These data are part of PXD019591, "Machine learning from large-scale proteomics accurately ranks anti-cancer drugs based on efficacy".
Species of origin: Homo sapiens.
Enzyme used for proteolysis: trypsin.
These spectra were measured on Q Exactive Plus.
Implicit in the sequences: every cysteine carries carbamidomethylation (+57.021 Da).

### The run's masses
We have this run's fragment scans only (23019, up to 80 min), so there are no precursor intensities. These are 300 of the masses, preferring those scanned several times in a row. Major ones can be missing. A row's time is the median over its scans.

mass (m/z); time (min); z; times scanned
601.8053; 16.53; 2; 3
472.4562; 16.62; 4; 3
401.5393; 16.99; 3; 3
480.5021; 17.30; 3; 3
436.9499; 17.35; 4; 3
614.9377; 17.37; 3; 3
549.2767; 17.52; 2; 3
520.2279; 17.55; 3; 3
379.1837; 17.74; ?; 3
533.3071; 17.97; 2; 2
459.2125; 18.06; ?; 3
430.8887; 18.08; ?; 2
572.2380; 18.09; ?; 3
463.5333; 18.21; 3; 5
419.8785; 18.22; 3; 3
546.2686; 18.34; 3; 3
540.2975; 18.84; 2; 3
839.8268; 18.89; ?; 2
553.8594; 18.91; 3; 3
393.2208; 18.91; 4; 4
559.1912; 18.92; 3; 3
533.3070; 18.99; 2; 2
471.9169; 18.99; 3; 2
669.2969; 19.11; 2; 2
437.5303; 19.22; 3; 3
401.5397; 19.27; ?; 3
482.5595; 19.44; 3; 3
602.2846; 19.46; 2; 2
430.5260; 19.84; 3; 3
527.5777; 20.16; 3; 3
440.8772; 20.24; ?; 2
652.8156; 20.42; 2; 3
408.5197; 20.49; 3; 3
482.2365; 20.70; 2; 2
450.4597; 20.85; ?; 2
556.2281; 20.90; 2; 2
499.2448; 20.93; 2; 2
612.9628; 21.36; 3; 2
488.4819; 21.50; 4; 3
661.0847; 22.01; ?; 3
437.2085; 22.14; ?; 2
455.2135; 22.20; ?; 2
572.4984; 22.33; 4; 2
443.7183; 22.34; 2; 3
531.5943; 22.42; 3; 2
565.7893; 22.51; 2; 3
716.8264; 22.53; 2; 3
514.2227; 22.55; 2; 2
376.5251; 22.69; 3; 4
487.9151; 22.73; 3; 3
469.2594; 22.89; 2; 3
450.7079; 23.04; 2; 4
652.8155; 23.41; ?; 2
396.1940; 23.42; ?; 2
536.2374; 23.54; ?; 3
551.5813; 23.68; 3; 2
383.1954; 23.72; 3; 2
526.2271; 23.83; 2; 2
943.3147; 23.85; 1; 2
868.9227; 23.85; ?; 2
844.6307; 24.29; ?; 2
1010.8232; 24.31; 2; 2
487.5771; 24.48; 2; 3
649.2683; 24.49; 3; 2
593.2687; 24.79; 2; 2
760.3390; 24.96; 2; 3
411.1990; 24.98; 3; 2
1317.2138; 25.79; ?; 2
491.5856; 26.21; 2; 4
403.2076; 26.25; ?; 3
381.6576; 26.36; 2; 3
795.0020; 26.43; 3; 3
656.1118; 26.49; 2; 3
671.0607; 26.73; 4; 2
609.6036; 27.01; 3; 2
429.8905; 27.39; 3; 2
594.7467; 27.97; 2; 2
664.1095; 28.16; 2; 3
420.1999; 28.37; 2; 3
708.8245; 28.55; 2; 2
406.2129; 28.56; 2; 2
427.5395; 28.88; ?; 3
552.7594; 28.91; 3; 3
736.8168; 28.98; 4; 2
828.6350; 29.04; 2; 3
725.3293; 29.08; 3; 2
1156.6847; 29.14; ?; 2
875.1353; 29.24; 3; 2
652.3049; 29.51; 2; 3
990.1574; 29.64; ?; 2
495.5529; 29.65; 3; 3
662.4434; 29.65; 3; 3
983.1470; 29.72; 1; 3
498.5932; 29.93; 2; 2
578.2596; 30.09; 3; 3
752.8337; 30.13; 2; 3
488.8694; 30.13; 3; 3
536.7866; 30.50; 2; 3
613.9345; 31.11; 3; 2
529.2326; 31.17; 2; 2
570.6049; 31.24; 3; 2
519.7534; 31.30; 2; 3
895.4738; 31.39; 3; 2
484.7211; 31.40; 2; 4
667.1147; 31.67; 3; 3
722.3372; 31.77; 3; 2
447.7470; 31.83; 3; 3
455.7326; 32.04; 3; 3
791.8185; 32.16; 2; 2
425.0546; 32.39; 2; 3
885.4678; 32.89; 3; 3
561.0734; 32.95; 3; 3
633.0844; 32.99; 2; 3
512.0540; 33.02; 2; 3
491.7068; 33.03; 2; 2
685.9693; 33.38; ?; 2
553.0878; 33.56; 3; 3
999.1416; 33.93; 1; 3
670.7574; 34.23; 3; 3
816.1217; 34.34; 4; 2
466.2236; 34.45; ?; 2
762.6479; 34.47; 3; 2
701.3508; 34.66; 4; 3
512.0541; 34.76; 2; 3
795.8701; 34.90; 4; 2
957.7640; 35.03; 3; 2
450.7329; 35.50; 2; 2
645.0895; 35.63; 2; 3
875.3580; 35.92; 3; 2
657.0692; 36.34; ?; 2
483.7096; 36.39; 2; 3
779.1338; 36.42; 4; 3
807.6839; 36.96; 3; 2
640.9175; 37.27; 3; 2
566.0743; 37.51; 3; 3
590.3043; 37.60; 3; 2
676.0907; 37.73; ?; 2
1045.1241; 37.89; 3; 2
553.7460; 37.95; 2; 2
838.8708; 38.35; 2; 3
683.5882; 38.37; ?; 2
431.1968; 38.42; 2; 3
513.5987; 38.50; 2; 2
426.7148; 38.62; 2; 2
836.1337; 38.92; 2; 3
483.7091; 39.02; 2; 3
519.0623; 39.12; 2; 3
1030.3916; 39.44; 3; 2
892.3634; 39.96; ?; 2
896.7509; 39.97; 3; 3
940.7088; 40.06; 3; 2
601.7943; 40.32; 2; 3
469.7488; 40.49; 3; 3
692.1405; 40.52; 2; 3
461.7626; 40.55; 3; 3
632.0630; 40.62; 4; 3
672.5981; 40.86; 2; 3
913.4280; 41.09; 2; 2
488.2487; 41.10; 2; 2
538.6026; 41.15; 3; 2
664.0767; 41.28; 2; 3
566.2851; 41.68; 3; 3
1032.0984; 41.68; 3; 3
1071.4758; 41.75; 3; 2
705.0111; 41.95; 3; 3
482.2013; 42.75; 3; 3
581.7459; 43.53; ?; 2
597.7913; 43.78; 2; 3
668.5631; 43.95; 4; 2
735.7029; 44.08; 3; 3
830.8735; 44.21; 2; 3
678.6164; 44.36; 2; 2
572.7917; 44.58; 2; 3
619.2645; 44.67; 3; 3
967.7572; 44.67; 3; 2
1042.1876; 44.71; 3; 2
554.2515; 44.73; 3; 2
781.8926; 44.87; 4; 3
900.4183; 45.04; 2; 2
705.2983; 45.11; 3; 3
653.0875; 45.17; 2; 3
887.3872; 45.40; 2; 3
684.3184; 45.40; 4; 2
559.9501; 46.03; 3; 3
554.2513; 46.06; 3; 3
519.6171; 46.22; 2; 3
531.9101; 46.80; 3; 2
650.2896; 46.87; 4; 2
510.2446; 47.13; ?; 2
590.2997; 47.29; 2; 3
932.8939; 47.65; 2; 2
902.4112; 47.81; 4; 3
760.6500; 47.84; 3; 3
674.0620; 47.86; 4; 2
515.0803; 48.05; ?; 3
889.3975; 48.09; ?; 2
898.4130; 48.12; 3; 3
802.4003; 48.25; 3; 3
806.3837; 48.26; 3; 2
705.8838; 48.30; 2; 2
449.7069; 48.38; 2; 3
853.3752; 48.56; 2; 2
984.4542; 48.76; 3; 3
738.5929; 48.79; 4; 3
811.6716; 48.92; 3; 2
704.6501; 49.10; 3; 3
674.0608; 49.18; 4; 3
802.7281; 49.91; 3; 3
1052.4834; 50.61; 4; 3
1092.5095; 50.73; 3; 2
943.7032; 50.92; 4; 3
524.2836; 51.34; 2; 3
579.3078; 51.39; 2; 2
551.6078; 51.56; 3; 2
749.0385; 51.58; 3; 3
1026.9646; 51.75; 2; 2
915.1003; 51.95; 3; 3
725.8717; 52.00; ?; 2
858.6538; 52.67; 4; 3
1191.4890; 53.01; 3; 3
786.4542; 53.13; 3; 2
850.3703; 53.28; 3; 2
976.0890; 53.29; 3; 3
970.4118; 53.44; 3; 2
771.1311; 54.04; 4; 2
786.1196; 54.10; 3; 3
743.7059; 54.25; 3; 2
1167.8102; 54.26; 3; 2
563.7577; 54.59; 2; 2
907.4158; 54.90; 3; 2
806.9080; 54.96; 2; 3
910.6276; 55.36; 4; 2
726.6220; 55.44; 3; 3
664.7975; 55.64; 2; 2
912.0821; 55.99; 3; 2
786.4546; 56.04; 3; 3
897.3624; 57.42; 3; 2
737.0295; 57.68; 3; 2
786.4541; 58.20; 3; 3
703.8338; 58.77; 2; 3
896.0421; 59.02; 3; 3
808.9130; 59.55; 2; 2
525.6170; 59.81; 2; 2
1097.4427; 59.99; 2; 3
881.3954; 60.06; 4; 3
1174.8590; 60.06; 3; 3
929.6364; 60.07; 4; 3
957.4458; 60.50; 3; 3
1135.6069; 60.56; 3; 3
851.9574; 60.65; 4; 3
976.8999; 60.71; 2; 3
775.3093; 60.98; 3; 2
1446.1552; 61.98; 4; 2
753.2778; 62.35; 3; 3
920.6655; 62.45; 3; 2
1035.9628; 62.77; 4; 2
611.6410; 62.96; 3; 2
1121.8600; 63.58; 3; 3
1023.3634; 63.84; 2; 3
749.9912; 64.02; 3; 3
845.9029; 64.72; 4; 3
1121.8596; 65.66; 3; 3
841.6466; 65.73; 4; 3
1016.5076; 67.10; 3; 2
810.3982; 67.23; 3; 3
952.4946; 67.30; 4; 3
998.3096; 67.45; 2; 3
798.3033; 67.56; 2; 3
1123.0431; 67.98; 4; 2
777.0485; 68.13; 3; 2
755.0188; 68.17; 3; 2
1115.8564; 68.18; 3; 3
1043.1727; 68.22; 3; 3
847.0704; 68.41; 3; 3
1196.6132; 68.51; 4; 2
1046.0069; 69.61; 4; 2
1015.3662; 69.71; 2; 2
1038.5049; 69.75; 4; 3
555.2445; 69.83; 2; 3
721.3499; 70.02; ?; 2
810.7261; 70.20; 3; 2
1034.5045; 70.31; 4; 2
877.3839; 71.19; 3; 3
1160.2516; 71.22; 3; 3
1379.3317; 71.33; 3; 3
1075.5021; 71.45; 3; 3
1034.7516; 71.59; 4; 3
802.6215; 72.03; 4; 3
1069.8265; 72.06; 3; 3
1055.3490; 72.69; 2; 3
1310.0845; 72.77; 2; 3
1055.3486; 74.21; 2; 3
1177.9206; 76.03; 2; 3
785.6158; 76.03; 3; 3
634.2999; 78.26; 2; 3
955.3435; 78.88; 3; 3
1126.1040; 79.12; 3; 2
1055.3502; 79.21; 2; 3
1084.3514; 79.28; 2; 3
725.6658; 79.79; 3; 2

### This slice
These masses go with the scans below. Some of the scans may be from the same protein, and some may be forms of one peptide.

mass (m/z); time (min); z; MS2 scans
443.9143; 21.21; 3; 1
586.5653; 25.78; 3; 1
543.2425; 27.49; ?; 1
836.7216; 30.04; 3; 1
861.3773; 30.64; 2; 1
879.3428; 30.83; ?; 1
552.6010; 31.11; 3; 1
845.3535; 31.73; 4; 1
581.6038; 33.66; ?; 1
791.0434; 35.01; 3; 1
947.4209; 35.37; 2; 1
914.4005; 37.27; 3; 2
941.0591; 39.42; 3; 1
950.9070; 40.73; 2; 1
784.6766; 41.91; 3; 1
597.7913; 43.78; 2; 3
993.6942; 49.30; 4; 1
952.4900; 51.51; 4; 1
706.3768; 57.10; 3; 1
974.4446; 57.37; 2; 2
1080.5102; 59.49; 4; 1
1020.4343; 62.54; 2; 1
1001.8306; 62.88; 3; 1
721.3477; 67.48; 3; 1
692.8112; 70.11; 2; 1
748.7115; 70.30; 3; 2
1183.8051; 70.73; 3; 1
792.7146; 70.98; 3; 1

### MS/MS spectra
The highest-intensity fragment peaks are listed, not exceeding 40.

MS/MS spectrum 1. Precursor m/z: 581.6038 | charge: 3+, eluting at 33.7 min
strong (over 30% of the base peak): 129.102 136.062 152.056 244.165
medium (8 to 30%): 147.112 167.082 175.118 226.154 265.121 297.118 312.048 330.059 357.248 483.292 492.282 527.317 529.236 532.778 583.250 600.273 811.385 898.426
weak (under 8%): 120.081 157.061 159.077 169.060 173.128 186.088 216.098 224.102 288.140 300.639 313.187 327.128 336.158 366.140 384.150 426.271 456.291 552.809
Assignment: QGQSQAASSSSVTS(ph)PIK
Estimated confidence: strong, 95%
Lower-ranked matches: none in contention
Source protein: Cyclin-T2 (CCNT2, O60583)
Fragment annotation: y1 (147.112), y3 (357.248), y7 (811.385), y8 (898.426), b2 (186.088), b5 (529.236), b6 (600.273), y1-H2O (129.102), y4-H3PO4 (426.271), y5-H3PO4 (527.317), b2-NH3 (169.060), b3-NH3 (297.118), b4-NH3 (384.150), b6-NH3 (583.250)

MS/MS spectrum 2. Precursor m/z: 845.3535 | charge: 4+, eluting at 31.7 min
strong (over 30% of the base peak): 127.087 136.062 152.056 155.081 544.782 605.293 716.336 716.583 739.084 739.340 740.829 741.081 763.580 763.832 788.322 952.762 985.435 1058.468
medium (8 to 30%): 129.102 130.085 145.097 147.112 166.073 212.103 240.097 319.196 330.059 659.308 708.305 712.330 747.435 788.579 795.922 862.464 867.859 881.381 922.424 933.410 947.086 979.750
Assignment: AT(ph)GPPSQNSNIGTGRGSEGDCS(ph)PEDKNSVTAK
Estimated confidence: very weak, 25%
Lower-ranked matches: ATGPPSQNSNIGTGRGS(ph)EGDCS(ph)PEDKNSVTAK [very weak, 20%]; ATGPPSQNS(ph)NIGTGRGSEGDCS(ph)PEDKNSVTAK [very weak, 15%]; ATGPPS(ph)QNSNIGTGRGSEGDCS(ph)PEDKNSVTAK [very weak, 15%]
Source protein: G patch domain-containing protein 8 (GPATCH8, Q9UKJ3), if the peptide is right
Fragment annotation, taking the likeliest candidate: y1 (147.112), y3 (319.196), y7 (747.435), y8 (862.464), y10(2+) (544.782), y1-H2O (129.102), y1-NH3 (130.085), y12-H3PO4(2+) (659.308), b2-H3PO4 (155.081), b3-H3PO4 (212.103)

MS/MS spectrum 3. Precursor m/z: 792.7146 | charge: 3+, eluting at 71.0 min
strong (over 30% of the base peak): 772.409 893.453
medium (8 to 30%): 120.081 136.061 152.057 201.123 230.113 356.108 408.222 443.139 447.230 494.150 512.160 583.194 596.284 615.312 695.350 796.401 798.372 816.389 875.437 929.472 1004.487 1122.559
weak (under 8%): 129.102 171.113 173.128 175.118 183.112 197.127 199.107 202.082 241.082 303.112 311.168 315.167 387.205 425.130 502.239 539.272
Assignment: LDFGS(ph)LSNLQVTQPTVGMNFK
Estimated confidence: moderate, 70%
Lower-ranked matches: LDFGSLS(ph)NLQVTQPTVGMNFK [very weak, 25%]
Source protein: Small ribosomal subunit protein eS17 (RPS17, P08708)
Fragment annotation, taking the likeliest candidate: y3 (408.222), y5 (596.284), y6 (695.350), y7 (796.401), y8 (893.453), y8(2+) (447.230), y10 (1122.559), y1-H2O (129.102), y8-H2O (875.437), y9-NH3 (1004.487), b6-H3PO4 (615.312), b8-H3PO4 (816.389), b9-H3PO4 (929.472), a2 (201.123), internal PT-CO (171.113), internal PT (199.107), internal SN (202.082), internal TQ (230.113), internal GMN (303.112), internal LSN (315.167), imm. F (120.081)

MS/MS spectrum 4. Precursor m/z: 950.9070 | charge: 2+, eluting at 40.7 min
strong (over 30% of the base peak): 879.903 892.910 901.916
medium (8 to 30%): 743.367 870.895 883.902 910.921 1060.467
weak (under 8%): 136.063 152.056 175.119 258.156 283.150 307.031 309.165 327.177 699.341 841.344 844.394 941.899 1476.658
Assignment: RTS(ph)STLDSEGTFNSYR
Estimated confidence: strong, 85%
Lower-ranked matches: none in contention
Source protein: TBC1 domain family member 5 (TBC1D5, Q92609)
Fragment annotation: y1 (175.119), y7 (844.394), y9 (1060.467), y13 (1476.658), b2 (258.156), b7 (841.344), b3-H3PO4 (327.177), b7-H3PO4 (743.367), parent-H3PO4(2+) (901.916), parent-H2O(2+) (941.899)

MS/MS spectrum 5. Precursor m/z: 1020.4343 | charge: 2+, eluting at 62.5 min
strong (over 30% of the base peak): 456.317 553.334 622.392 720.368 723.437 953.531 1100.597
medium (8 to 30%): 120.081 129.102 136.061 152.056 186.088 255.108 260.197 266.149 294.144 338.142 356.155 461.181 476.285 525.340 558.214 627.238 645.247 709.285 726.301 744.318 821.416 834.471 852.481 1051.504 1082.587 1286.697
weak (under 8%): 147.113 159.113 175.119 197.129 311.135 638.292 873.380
Assignment: ANS(ph)TSDSVFTETPS(ph)PVLK
Estimated confidence: weak, 60%
Lower-ranked matches: ANSTS(ph)DSVFTETPS(ph)PVLK [very weak, 20%]; ANST(ph)SDSVFTETPS(ph)PVLK [very weak, 15%]
Source protein: Cdc42 effector protein 3 (CDC42EP3, Q9UKI2)
Fragment annotation, taking the likeliest candidate: y1 (147.113), y2 (260.197), y4 (456.317), y6 (720.368), y7 (821.416), y9 (1051.504), b2 (186.088), y1-H2O (129.102), y5-H3PO4 (525.340), y6-H3PO4 (622.392), y7-H3PO4 (723.437), y8-H3PO4 (852.481), y9-H3PO4 (953.531), y10-H3PO4 (1100.597), y12-H3PO4 (1286.697), b3-H3PO4 (255.108), b4-H3PO4 (356.155), b6-H3PO4 (558.214), b7-H3PO4 (645.247), b8-H3PO4 (744.318), internal PV (197.129), internal PS(ph)PV (461.181), imm. F (120.081)

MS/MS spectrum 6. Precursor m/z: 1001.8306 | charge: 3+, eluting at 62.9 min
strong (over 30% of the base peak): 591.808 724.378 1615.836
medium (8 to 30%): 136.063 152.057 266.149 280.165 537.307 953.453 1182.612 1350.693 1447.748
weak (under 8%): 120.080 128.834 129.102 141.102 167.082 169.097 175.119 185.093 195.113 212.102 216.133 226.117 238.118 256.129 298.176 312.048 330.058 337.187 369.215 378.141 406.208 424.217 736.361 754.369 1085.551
Assignment: S(ph)PLGSTASAPAPSALPAPPAPPVFHGMLER
Estimated confidence: weak, 55%
Lower-ranked matches: SPLGSTAS(ph)APAPSALPAPPAPPVFHGMLER [very weak, 15%]; SPLGSTASAPAPS(ph)ALPAPPAPPVFHGMLER [very weak, 10%]
Source protein: Histone-lysine N-methyltransferase SETDB1 (SETDB1, Q15047), if the peptide is right
Fragment annotation, taking the likeliest candidate: y1 (175.119), y9 (1085.551), y10 (1182.612), y10(2+) (591.808), y12 (1350.693), y13 (1447.748), y13(2+) (724.378), y15 (1615.836), b3 (378.141), b2-H3PO4 (167.082), b3-H3PO4 (280.165), b4-H3PO4 (337.187), b5-H3PO4 (424.217), b9-H3PO4 (754.369), internal AP-CO (141.102), internal AP (169.097), internal PS (185.093), internal PP (195.113), internal SAP-H2O (238.118), internal SAP (256.129), internal PAP (266.149), internal PSAL (369.215), imm. F (120.080)

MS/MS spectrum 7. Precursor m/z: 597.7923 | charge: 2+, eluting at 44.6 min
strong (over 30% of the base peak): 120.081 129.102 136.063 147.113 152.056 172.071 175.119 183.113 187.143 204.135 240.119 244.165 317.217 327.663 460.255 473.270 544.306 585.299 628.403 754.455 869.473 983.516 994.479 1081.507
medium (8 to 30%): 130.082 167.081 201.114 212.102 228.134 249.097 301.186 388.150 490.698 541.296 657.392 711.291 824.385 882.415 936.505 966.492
Assignment: INT(ph)ELVGSPGK
Estimated confidence: very strong, 99%
Lower-ranked matches: none in contention
Source protein: Myomegalin (PDE4DIP, Q5VU43)
Fragment annotation: y1 (147.113), y2 (204.135), y3 (301.186), y6 (544.306), y7 (657.392), y10 (1081.507), b2 (228.134), y1-H2O (129.102), y9-H3PO4 (869.473), y10-H3PO4 (983.516)

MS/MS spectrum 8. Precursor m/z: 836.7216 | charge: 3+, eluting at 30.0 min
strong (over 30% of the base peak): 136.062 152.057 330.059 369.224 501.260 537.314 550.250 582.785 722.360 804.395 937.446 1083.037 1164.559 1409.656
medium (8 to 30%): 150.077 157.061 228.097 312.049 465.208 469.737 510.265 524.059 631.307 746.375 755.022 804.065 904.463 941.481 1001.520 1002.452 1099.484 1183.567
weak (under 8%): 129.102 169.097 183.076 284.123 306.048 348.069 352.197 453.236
Assignment: SSAPADSERGPKPEPPGSGS(ph)PAPPR
Estimated confidence: moderate, 75%
Lower-ranked matches: SSAPADSERGPKPEPPGS(ph)GSPAPPR [very weak, 15%]
Source protein: G patch domain-containing protein 8 (GPATCH8, Q9UKJ3)
Fragment annotation, taking the likeliest candidate: y3 (369.224), y5 (537.314), y10 (1002.452), y11 (1099.484), y11(2+) (550.250), y16(2+) (804.395), y22(3+) (755.022), b12 (1183.567), b14 (1409.656), y3-NH3 (352.197), y10-H3PO4 (904.463), y11-H3PO4 (1001.520), y11-H3PO4(2+) (501.260), y19-H3PO4(2+) (941.481), y22-H3PO4(2+) (1083.037), b2-H2O (157.061), b3-H2O (228.097), b20-H3PO4(2+) (937.446), parent-H3PO4(3+) (804.065), internal AP (169.097), internal PAD (284.123)

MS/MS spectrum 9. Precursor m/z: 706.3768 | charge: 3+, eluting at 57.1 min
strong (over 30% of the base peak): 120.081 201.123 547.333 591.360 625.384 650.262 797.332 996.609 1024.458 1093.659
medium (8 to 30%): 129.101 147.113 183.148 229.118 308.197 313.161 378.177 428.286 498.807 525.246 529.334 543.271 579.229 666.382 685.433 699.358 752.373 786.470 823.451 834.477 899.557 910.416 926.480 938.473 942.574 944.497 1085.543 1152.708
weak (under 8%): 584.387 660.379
Assignment: RSS(ph)PAAFINPPIGTVTPALK
Estimated confidence: moderate, 80%
Lower-ranked matches: RS(ph)SPAAFINPPIGTVTPALK [very weak, 20%]
Source protein: Polymerase delta-interacting protein 3 (POLDIP3, Q9BY77)
Fragment annotation, taking the likeliest candidate: y1 (147.113), y4 (428.286), y5 (529.334), y8 (786.470), y9 (899.557), y10 (996.609), y10(2+) (498.807), y11 (1093.659), y11(2+) (547.333), b5 (579.229), b6 (650.262), b7 (797.332), b8 (910.416), b9 (1024.458), y1-H2O (129.101), b3-H3PO4 (313.161), b7-H3PO4 (699.358), b9-H3PO4 (926.480), internal TV (201.123), internal PPI (308.197), imm. F (120.081)

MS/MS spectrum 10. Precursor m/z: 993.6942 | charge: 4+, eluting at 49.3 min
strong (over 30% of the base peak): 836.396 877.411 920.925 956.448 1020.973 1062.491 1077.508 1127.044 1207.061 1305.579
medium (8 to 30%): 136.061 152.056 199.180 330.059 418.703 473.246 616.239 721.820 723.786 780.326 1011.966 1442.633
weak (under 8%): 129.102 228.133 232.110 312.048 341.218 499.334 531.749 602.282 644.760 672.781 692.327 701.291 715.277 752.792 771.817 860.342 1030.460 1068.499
Assignment: ASGPPGNEHLY(ph)ENLCVLEASPTLHGGEPEPHEGPGSR
Estimated confidence: moderate, 75%
Lower-ranked matches: AS(ph)GPPGNEHLYENLCVLEASPTLHGGEPEPHEGPGSR [very weak, 15%]
Source protein: Docking protein 3 (DOK3, Q7L591)
Fragment annotation, taking the likeliest candidate: y5 (473.246), y6 (602.282), y8 (836.396), y8(2+) (418.703), y10 (1062.491), y10(2+) (531.749), y13 (1305.579), y14 (1442.633), y14(2+) (721.820), y17(2+) (877.411), y18(2+) (920.925), y19(2+) (956.448), y20(2+) (1020.973), y21(2+) (1077.508), y22(2+) (1127.044), y23(2+) (1207.061), b13(2+) (723.786), b14(2+) (780.326), b15(2+) (860.342), y20-H2O(2+) (1011.966), y21-H2O(2+) (1068.499), b13-NH3(2+) (715.277), b14-NH3(2+) (771.817), internal NL (228.133)

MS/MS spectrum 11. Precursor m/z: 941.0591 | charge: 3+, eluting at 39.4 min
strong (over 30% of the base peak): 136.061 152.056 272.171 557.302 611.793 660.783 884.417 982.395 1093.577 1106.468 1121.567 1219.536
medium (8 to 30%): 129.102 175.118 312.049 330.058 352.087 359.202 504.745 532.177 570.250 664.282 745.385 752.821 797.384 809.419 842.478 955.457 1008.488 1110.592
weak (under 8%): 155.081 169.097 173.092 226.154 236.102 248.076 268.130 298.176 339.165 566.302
Assignment: ATAS(ph)PRPSSGNIPS(ph)SPTASGGGS(ph)PTSPR
Estimated confidence: strong, 90%
Lower-ranked matches: none in contention
Source protein: Bridging integrator 2 (BIN2, Q9UBW5)
Fragment annotation: y1 (175.118), y2 (272.171), y3 (359.202), y5 (557.302), y10 (982.395), b2 (173.092), b6 (664.282), b11 (1106.468), b12 (1219.536), y9-H3PO4 (797.384), y10-H3PO4 (884.417), y11-H3PO4 (955.457), y14-H2O(2+) (660.783), y16-H3PO4(2+) (752.821), b2-H2O (155.081), b6-H3PO4 (566.302), b11-H3PO4 (1008.488), b11-H3PO4(2+) (504.745), b12-H3PO4 (1121.567), internal PS(ph)S (352.087)

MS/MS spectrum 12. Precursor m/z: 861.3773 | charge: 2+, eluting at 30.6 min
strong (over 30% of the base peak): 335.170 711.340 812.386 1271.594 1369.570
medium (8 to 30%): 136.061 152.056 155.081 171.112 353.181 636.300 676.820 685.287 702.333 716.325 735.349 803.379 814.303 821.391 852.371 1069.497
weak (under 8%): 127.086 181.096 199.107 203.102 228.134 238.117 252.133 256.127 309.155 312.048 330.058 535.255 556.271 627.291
Assignment: PGPTPSGTNVGSSGRS(ph)PS
Estimated confidence: moderate, 75%
Lower-ranked matches: PGPTPSGTNVGSSGRSPS(ph) [very weak, 10%]
Source protein: Protein transport protein Sec61 subunit beta (SEC61B, P60468)
Fragment annotation, taking the likeliest candidate: y2 (203.102), y8 (814.303), y14 (1369.570), y14(2+) (685.287), b2 (155.081), b3 (252.133), b4 (353.181), y8-H3PO4 (716.325), y14-H3PO4 (1271.594), y14-H3PO4(2+) (636.300), y16-H3PO4(2+) (735.349), b4-H2O (335.170), b16-H3PO4(2+) (711.340), a2 (127.086), parent-H3PO4(2+) (812.386), parent-H2O(2+) (852.371), internal PT-CO (171.112), internal PT-H2O (181.096), internal PT (199.107), internal GPT-H2O (238.117), internal GPT (256.127), internal PSGTNV (556.271)

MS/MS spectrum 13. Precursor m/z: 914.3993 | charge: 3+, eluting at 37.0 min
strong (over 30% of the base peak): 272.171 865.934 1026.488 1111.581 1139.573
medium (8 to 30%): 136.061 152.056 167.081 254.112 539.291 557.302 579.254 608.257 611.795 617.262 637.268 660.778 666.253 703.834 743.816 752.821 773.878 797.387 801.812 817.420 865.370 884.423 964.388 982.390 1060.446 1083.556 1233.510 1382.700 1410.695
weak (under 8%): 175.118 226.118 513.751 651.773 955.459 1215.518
Relative to scan 11, the neutral mass is about 79.98 Da lighter. Shared peaks include that scan's y1, y2 and y10. Shifted by that mass: that scan's b11 to 1026.488, b12 to 1139.573.
Assignment: ATASPRPSSGNIPSSPT(ph)ASGGGSPTS(ph)PR
Estimated confidence: weak, 55%
Lower-ranked matches: ATASPRPSSGNIPSSPT(ph)ASGGGS(ph)PTSPR [very weak, 20%]; ATASPRPSSGNIPSSPTAS(ph)GGGSPTS(ph)PR [very weak, 5%]
Source protein: Bridging integrator 2 (BIN2, Q9UBW5)
Fragment annotation, taking the likeliest candidate: y1 (175.118), y2 (272.171), y5 (637.268), y10 (982.390), y13(2+) (666.253), y16(2+) (801.812), b11 (1026.488), b11(2+) (513.751), b12 (1139.573), b15 (1410.695), y5-H3PO4 (539.291), y9-H3PO4 (797.387), y10-H3PO4 (884.423), y10-H2O (964.388), y11-H3PO4 (955.459), y13-H3PO4 (1233.510), y13-H3PO4(2+) (617.262), y14-H3PO4(2+) (660.778), y16-H3PO4(2+) (752.821), b3-H2O (226.118), a12 (1111.581), a15 (1382.700)

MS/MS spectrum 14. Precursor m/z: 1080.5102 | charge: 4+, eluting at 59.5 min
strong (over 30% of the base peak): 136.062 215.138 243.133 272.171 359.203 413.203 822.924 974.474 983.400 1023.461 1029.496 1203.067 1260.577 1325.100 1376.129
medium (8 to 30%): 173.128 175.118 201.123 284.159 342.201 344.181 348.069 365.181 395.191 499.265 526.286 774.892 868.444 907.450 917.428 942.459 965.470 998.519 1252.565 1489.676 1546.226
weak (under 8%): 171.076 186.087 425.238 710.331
Assignment: IETSIGQSTVIIDLTEDSNEQPDSLVDHNKLNSEAS(ph)PSR
Estimated confidence: strong, 85%
Lower-ranked matches: none in contention
Source protein: Chromatin assembly factor 1 subunit A (CHAF1A, Q13111)
Fragment annotation: y1 (175.118), y3 (359.203), y16(2+) (917.428), y18(2+) (1023.461), y22(2+) (1252.565), b2 (243.133), b3 (344.181), y5-H3PO4 (499.265), y9-H3PO4 (942.459), y16-H3PO4(2+) (868.444), y18-H3PO4(2+) (974.474), y25-H3PO4(2+) (1376.129), b4-H2O (413.203), b5-H2O (526.286), b10-H2O (998.519), a2 (215.138), internal SI-CO (173.128), internal GQ (186.087), internal SI (201.123), internal IID (342.201)

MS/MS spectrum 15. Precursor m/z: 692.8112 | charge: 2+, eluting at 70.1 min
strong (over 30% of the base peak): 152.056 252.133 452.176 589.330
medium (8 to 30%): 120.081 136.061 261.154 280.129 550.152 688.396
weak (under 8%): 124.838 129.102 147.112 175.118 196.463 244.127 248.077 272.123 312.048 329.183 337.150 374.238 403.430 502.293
Assignment: (pyro)-QS(ph)VGDFVSGALNK
Estimated confidence: very strong, 99%
Lower-ranked matches: none in contention
Source protein: Rho GTPase-activating protein 11A (ARHGAP11A, Q6P4F7)
Fragment annotation: y1 (147.112), y2 (261.154), y3 (374.238), y5 (502.293), y6 (589.330), y7 (688.396), b5 (550.152), y1-H2O (129.102), y2-NH3 (244.127), b3-H3PO4 (280.129), b4-H3PO4 (337.150), b5-H3PO4 (452.176), internal VGD (272.123), internal SGAL (329.183), imm. F (120.081)

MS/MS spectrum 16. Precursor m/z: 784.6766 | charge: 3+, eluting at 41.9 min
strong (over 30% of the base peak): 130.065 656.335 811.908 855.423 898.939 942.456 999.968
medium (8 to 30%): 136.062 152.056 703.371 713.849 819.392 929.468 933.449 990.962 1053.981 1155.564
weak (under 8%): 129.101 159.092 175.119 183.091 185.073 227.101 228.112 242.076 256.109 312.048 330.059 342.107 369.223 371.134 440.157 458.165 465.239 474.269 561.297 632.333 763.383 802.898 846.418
Assignment: S(ph)WDSSSPVDRPEPEAASPTTR
Estimated confidence: very strong, 98%
Lower-ranked matches: none in contention
Source protein: Zinc finger C3HC-type protein 1 (ZC3HC1, Q86WB0)
Fragment annotation: y1 (175.119), y4 (474.269), y5 (561.297), y6 (632.333), y7 (703.371), y9 (929.468), y9(2+) (465.239), y11 (1155.564), y12(2+) (656.335), y13(2+) (713.849), y14(2+) (763.383), y15(2+) (811.908), y16(2+) (855.423), y17(2+) (898.939), y18(2+) (942.456), y19(2+) (999.968), y15-H2O(2+) (802.898), y16-H2O(2+) (846.418), y18-H2O(2+) (933.449), y19-H2O(2+) (990.962), b2-H3PO4 (256.109), b3-H3PO4 (371.134), b4-H3PO4 (458.165), internal PE (227.101), imm. W (159.092)

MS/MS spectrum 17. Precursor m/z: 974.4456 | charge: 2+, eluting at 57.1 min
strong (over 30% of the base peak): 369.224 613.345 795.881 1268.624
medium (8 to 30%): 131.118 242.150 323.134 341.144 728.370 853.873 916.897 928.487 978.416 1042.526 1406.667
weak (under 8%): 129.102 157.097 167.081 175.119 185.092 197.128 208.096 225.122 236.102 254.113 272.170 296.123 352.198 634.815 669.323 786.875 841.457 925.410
Assignment: LQPSSS(ph)PENSLDPFPPR
Estimated confidence: strong, 90%
Lower-ranked matches: none in contention
Source protein: Ataxin-2-like protein (ATXN2L, Q8WWM7)
Fragment annotation: y1 (175.119), y2 (272.170), y3 (369.224), y5 (613.345), y6 (728.370), y7 (841.457), y8 (928.487), y9 (1042.526), y11 (1268.624), y11(2+) (634.815), y15(2+) (853.873), b2 (242.150), y3-NH3 (352.198), y12-H3PO4(2+) (669.323), b2-NH3 (225.122), internal PS-CO (157.097), internal PS-H2O (167.081), internal PS (185.092), internal PEN-H2O (323.134), internal PEN (341.144)

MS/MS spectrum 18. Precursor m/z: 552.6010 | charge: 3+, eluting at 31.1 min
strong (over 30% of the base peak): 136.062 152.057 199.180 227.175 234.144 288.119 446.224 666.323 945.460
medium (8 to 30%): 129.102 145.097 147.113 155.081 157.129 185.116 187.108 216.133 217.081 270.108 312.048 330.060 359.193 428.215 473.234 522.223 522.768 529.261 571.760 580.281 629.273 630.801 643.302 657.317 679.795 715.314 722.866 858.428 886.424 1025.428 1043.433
Assignment: ILATDVSSKNT(ph)PDSK
Estimated confidence: very strong, 98%
Lower-ranked matches: none in contention
Source protein: Centromere protein C (CENPC, Q03188)
Fragment annotation: y1 (147.113), y2 (234.144), y4 (446.224), y9 (1043.433), y9(2+) (522.223), y10(2+) (571.760), y11(2+) (629.273), y12(2+) (679.795), y13(2+) (715.314), b2 (227.175), y1-H2O (129.102), y2-H2O (216.133), y4-H2O (428.215), y5-H3PO4 (529.261), y6-H3PO4 (643.302), y8-H3PO4 (858.428), y9-H3PO4 (945.460), y9-H2O (1025.428), y9-H3PO4(2+) (473.234), y10-H3PO4(2+) (522.768), y11-H3PO4(2+) (580.281), y12-H3PO4(2+) (630.801), y13-H3PO4(2+) (666.323), y14-H3PO4(2+) (722.866), a2 (199.180), internal VS (187.108), internal TD (217.081), internal ATD-H2O (270.108), internal ATD (288.119)

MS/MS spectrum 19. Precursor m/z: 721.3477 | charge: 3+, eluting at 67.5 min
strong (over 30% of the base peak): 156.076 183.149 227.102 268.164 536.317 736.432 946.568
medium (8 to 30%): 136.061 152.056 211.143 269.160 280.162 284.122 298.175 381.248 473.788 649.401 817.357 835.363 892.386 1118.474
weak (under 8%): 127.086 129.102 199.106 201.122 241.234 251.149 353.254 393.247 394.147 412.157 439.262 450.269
Assignment: GGGGGGS(ph)PGPTAGPEPLSLPGILH
Estimated confidence: strong, 85%
Lower-ranked matches: GGGGGGSPGPT(ph)AGPEPLSLPGILH [very weak, 5%]
Source protein: Striatin-4 (STRN4, Q9NRL3)
Fragment annotation, taking the likeliest candidate: y1 (156.076), y2 (269.160), y4 (439.262), y5 (536.317), y6 (649.401), y7 (736.432), y9 (946.568), y9(2+) (473.788), y2-H2O (251.149), b7-H3PO4 (412.157), b12-H3PO4 (835.363), b13-H3PO4 (892.386), b15-H3PO4 (1118.474), internal PL-CO (183.149), internal PT (199.106), internal LS (201.122), internal PL (211.143), internal PE (227.102), internal LPG (268.164), internal PLS-H2O (280.162), internal GPE (284.122), internal PLS (298.175), internal LPGI (381.248)

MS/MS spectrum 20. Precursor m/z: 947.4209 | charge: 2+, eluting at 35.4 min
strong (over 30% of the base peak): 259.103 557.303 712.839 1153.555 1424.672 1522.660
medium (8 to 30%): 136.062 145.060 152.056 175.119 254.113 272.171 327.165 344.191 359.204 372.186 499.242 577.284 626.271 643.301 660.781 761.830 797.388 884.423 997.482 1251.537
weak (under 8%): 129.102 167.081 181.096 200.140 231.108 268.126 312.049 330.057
Against scan 11, the neutral mass is about 927.33 Da lighter. Recurring here: that scan's y1, y2, y3 and y5.
Assignment: SGNIPSSPTASGGGS(ph)PTSPR
Estimated confidence: very strong, 98%
Lower-ranked matches: none in contention
Source protein: Bridging integrator 2 (BIN2, Q9UBW5)
Fragment annotation: y1 (175.119), y2 (272.171), y3 (359.204), y5 (557.303), y13 (1251.537), y13(2+) (626.271), y16 (1522.660), y16(2+) (761.830), b2 (145.060), b3 (259.103), b4 (372.186), b7 (643.301), y9-H3PO4 (797.388), y10-H3PO4 (884.423), y13-H3PO4 (1153.555), y13-H3PO4(2+) (577.284), y14-H2O(2+) (660.781), y16-H3PO4 (1424.672), y16-H3PO4(2+) (712.839), a3 (231.108), a4 (344.191)

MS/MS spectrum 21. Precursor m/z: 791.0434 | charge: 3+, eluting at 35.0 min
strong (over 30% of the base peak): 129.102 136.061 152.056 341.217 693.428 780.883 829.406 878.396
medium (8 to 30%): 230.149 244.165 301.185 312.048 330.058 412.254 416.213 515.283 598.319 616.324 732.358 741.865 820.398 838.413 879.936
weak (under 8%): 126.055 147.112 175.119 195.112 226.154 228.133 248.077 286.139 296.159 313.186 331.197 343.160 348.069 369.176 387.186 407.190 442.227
Assignment: TKADVTPPPDGSTTHNLEVS(ph)PK
Estimated confidence: strong, 85%
Lower-ranked matches: TKADVTPPPDGSTT(ph)HNLEVSPK [very weak, 5%]
Source protein: Zinc finger protein 217 (ZNF217, O75362)
Fragment annotation, taking the likeliest candidate: y1 (147.112), y2 (244.165), y16(2+) (878.396), b2 (230.149), b3 (301.185), b4 (416.213), b5 (515.283), b6 (616.324), y1-H2O (129.102), y2-H2O (226.154), y3-H3PO4 (313.186), y4-H3PO4 (412.254), y14-H3PO4(2+) (732.358), y15-H3PO4(2+) (780.883), y16-H3PO4(2+) (829.406), y17-H3PO4(2+) (879.936), b6-H2O (598.319), internal PP (195.112), internal NL (228.133), internal ADV (286.139), internal TPP (296.159), internal ADVT (387.186), internal PPPD (407.190)

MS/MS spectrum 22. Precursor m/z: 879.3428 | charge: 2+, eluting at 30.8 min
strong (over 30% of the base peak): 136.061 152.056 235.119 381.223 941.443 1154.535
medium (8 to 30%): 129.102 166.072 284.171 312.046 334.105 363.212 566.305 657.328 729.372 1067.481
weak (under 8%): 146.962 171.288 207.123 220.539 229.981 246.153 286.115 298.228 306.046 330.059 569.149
Assignment: ADM(ox)TASGS(ph)PDYGQPHK
Estimated confidence: strong, 95%
Lower-ranked matches: none in contention
Source protein: Friend leukemia integration 1 transcription factor (FLI1, Q01543)
Fragment annotation: y2 (284.171), y3 (381.223), y5 (566.305), y6 (729.372), y8 (941.443), b3 (334.105), y1-H2O (129.102), y3-H2O (363.212), y10-H3PO4 (1067.481), y11-H3PO4 (1154.535)

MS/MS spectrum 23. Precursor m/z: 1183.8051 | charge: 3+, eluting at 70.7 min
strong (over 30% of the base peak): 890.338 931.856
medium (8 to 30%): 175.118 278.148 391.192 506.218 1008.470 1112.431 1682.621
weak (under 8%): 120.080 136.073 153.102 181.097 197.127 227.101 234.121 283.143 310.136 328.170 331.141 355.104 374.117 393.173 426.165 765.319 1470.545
Assignment: YFDEEFTAQMITIT(ph)PPDQDDSMECVDSER
Estimated confidence: moderate, 70%
Lower-ranked matches: YFDEEFT(ph)AQMITITPPDQDDSMECVDSER [very weak, 10%]; YFDEEFTAQMIT(ph)ITPPDQDDSMECVDSER [very weak, 10%]
Source protein: RAC-alpha serine/threonine-protein kinase (AKT1, P31749)
Fragment annotation, taking the likeliest candidate: y1 (175.118), y3 (391.192), y4 (506.218), y6 (765.319), y9 (1112.431), y12 (1470.545), y14 (1682.621), y15(2+) (890.338), b3 (426.165), y16-H3PO4(2+) (931.856), a2 (283.143), internal PPD (310.136), internal AQM (331.141), internal DEE (374.117), imm. F (120.080), imm. Y (136.073)

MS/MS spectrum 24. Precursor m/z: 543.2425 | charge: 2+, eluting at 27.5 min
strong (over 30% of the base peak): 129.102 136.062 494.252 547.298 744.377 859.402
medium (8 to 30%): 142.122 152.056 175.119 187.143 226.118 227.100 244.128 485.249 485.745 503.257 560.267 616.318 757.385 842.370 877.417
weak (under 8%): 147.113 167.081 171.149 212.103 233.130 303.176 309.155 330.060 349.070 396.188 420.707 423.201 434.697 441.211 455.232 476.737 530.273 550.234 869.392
Assignment: KDGAS(ph)PFQR
Estimated confidence: very strong, 99%
Lower-ranked matches: none in contention
Source protein: Histone-lysine N-methyltransferase 2C (KMT2C, Q8NEZ4)
Fragment annotation: y1 (175.119), y2 (303.176), y4 (547.298), y7 (842.370), b2 (244.128), y4-NH3 (530.273), y5-H3PO4 (616.318), y7-H3PO4 (744.377), y8-H3PO4 (859.402), b2-H2O (226.118), b2-NH3 (227.100), b5-H3PO4 (441.211), parent-H3PO4(2+) (494.252)

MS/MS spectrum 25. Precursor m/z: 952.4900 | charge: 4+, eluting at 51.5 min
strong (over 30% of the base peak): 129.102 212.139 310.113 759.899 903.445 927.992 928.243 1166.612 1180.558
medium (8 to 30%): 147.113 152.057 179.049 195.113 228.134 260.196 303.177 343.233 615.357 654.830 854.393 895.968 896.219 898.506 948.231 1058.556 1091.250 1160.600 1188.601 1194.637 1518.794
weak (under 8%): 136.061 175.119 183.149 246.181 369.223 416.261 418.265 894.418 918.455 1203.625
Assignment: KT(ph)PEVVQSTRPIIEGSISQGTPIKFDNNSGQSAIK
Estimated confidence: weak, 60%
Lower-ranked matches: KTPEVVQS(ph)TRPIIEGSISQGTPIKFDNNSGQSAIK [very weak, 5%]; KTPEVVQSTRPIIEGSISQGT(ph)PIKFDNNSGQSAIK [very weak, 5%]; KTPEVVQSTRPIIEGS(ph)ISQGTPIKFDNNSGQSAIK [very weak, 5%]
Source protein: Nuclear receptor corepressor 1 (NCOR1, O75376), if the peptide is right
Fragment annotation, taking the likeliest candidate: y1 (147.113), y2 (260.196), y4 (418.265), y9 (918.455), y11 (1180.558), y12(2+) (654.830), y14 (1518.794), y14(2+) (759.899), y31(3+) (1091.250), y33(3+) (1166.612), b2 (310.113), y1-H2O (129.102), b2-H3PO4 (212.139), parent-H3PO4(4+) (927.992), parent-NH3(4+) (948.231), internal VQ (228.134), parent-H3PO4(4+)+i (928.243)

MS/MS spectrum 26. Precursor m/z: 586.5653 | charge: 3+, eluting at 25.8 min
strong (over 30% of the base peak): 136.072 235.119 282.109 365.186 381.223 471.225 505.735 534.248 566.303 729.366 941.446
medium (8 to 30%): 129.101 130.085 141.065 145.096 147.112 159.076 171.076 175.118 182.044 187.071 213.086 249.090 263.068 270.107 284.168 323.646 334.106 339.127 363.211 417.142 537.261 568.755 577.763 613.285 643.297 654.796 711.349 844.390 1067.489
Same neutral mass as scan 22, at another charge, but 5 min earlier. Recurring here: that scan's b3, y2, y3, y5, y6 and y8.
Assignment: ADM(ox)TASGS(ph)PDYGQPHK
Estimated confidence: very strong, 99%
Lower-ranked matches: none in contention
Source protein: Friend leukemia integration 1 transcription factor (FLI1, Q01543)
Fragment annotation: y1 (147.112), y2 (284.168), y3 (381.223), y5 (566.303), y6 (729.366), y6(2+) (365.186), y7 (844.390), y8 (941.446), y8(2+) (471.225), b2 (187.071), b3 (334.106), y1-H2O (129.101), y1-NH3 (130.085), y3-H2O (363.211), y9-H3PO4(2+) (505.735), y10-H3PO4 (1067.489), y10-H3PO4(2+) (534.248), y11-H3PO4(2+) (577.763), y12-H3PO4(2+) (613.285), b3-CH4SO (270.107), b4-H2O (417.142), a2 (159.076), internal PD (213.086), internal PH (235.119), internal M(ox)T (249.090), internal DM(ox) (263.068)

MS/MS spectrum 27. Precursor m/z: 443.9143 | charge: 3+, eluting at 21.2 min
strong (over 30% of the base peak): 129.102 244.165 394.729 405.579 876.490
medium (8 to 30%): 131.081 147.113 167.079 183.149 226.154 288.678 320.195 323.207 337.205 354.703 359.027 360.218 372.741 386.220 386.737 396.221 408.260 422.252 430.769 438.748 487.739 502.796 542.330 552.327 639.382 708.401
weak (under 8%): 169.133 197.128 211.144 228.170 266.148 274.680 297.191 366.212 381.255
Assignment: KVKPAS(ph)PVAQPK
Estimated confidence: very strong, 99%
Lower-ranked matches: none in contention
Source protein: RNA-binding protein 33 (RBM33, Q96EV2)
Fragment annotation: y1 (147.113), y2 (244.165), y5 (542.330), y6 (639.382), y6(2+) (320.195), y9(2+) (487.739), b2 (228.170), y1-H2O (129.102), y2-H2O (226.154), y7-H3PO4 (708.401), y7-H3PO4(2+) (354.703), y9-H3PO4 (876.490), y9-H3PO4(2+) (438.748), y10-H3PO4(2+) (502.796), y11-H3PO4(2+) (552.327), b2-NH3 (211.144), b6-H3PO4(2+) (297.191), b9-H3PO4(2+) (430.769), internal PV-CO (169.133), internal PV (197.128), internal PVAQ (396.221)

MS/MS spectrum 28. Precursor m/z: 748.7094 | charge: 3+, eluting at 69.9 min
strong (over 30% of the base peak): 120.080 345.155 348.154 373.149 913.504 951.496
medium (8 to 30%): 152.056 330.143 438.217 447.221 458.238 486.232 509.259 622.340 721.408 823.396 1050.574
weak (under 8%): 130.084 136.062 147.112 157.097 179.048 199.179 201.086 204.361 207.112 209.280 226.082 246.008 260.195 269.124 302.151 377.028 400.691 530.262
Assignment: (pyro)-QNFLLFDMTTHPLTNNNIK
Estimated confidence: strong, 90%
Lower-ranked matches: none in contention
Source protein: Golgi phosphoprotein 3 (GOLPH3, Q9H4A6)
Fragment annotation: y1 (147.112), y2 (260.195), y8 (913.504), y9 (1050.574), y14(2+) (823.396), b2 (226.082), b3 (373.149), b4 (486.232), y1-NH3 (130.084), a3 (345.155), a4 (458.238), imm. F (120.080)

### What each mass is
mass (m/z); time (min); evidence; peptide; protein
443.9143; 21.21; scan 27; KVKPAS(ph)PVAQPK; RBM33
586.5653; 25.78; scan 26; ADM(ox)TASGS(ph)PDYGQPHK; FLI1
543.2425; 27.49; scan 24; KDGAS(ph)PFQR; KMT2C
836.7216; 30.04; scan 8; SSAPADSERGPKPEPPGSGS(ph)PAPPR (site uncertain); GPATCH8
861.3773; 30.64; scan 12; PGPTPSGTNVGSSGRS(ph)PS (site uncertain); SEC61B
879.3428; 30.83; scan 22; ADM(ox)TASGS(ph)PDYGQPHK; FLI1
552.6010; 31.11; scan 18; ILATDVSSKNT(ph)PDSK; CENPC
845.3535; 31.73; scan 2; AT(ph)GPPSQNSNIGTGRGSEGDCS(ph)PEDKNSVTAK (only a guess); GPATCH8, if the peptide is right
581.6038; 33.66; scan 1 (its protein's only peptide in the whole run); QGQSQAASSSSVTS(ph)PIK; CCNT2 (rests on one peptide)
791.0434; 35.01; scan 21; TKADVTPPPDGSTTHNLEVS(ph)PK (site uncertain); ZNF217
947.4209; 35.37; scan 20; SGNIPSSPTASGGGS(ph)PTSPR; BIN2
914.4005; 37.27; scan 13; ATASPRPSSGNIPSSPT(ph)ASGGGSPTS(ph)PR (site uncertain); BIN2
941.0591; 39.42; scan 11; ATAS(ph)PRPSSGNIPS(ph)SPTASGGGS(ph)PTSPR; BIN2
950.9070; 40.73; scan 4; RTS(ph)STLDSEGTFNSYR; TBC1D5
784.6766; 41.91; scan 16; S(ph)WDSSSPVDRPEPEAASPTTR; ZC3HC1
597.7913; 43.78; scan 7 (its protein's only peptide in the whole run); INT(ph)ELVGSPGK; PDE4DIP (rests on one peptide)
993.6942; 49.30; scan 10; ASGPPGNEHLY(ph)ENLCVLEASPTLHGGEPEPHEGPGSR (site uncertain); DOK3
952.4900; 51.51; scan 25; KT(ph)PEVVQSTRPIIEGSISQGTPIKFDNNSGQSAIK (uncertain); NCOR1, if the peptide is right
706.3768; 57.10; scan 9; RSS(ph)PAAFINPPIGTVTPALK (site uncertain); POLDIP3
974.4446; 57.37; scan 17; LQPSSS(ph)PENSLDPFPPR; ATXN2L
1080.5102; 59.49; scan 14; IETSIGQSTVIIDLTEDSNEQPDSLVDHNKLNSEAS(ph)PSR; CHAF1A
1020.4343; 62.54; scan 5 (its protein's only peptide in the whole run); ANS(ph)TSDSVFTETPS(ph)PVLK (site uncertain); CDC42EP3 (rests on one peptide)
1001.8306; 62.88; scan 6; S(ph)PLGSTASAPAPSALPAPPAPPVFHGMLER (uncertain); SETDB1, if the peptide is right
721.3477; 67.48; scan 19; GGGGGGS(ph)PGPTAGPEPLSLPGILH (site uncertain); STRN4
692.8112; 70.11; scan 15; (pyro)-QS(ph)VGDFVSGALNK; ARHGAP11A
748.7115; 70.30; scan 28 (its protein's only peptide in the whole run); (pyro)-QNFLLFDMTTHPLTNNNIK; GOLPH3 (rests on one peptide)
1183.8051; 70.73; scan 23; YFDEEFTAQMITIT(ph)PPDQDDSMECVDSER (site uncertain); AKT1
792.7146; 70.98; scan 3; LDFGS(ph)LSNLQVTQPTVGMNFK (site uncertain); RPS17

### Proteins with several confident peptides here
- Scans 11, 13 and 20: 2 peptides of Bridging integrator 2 (BIN2, Q9UBW5). These scans cover residues 422-449 of its 565 residues.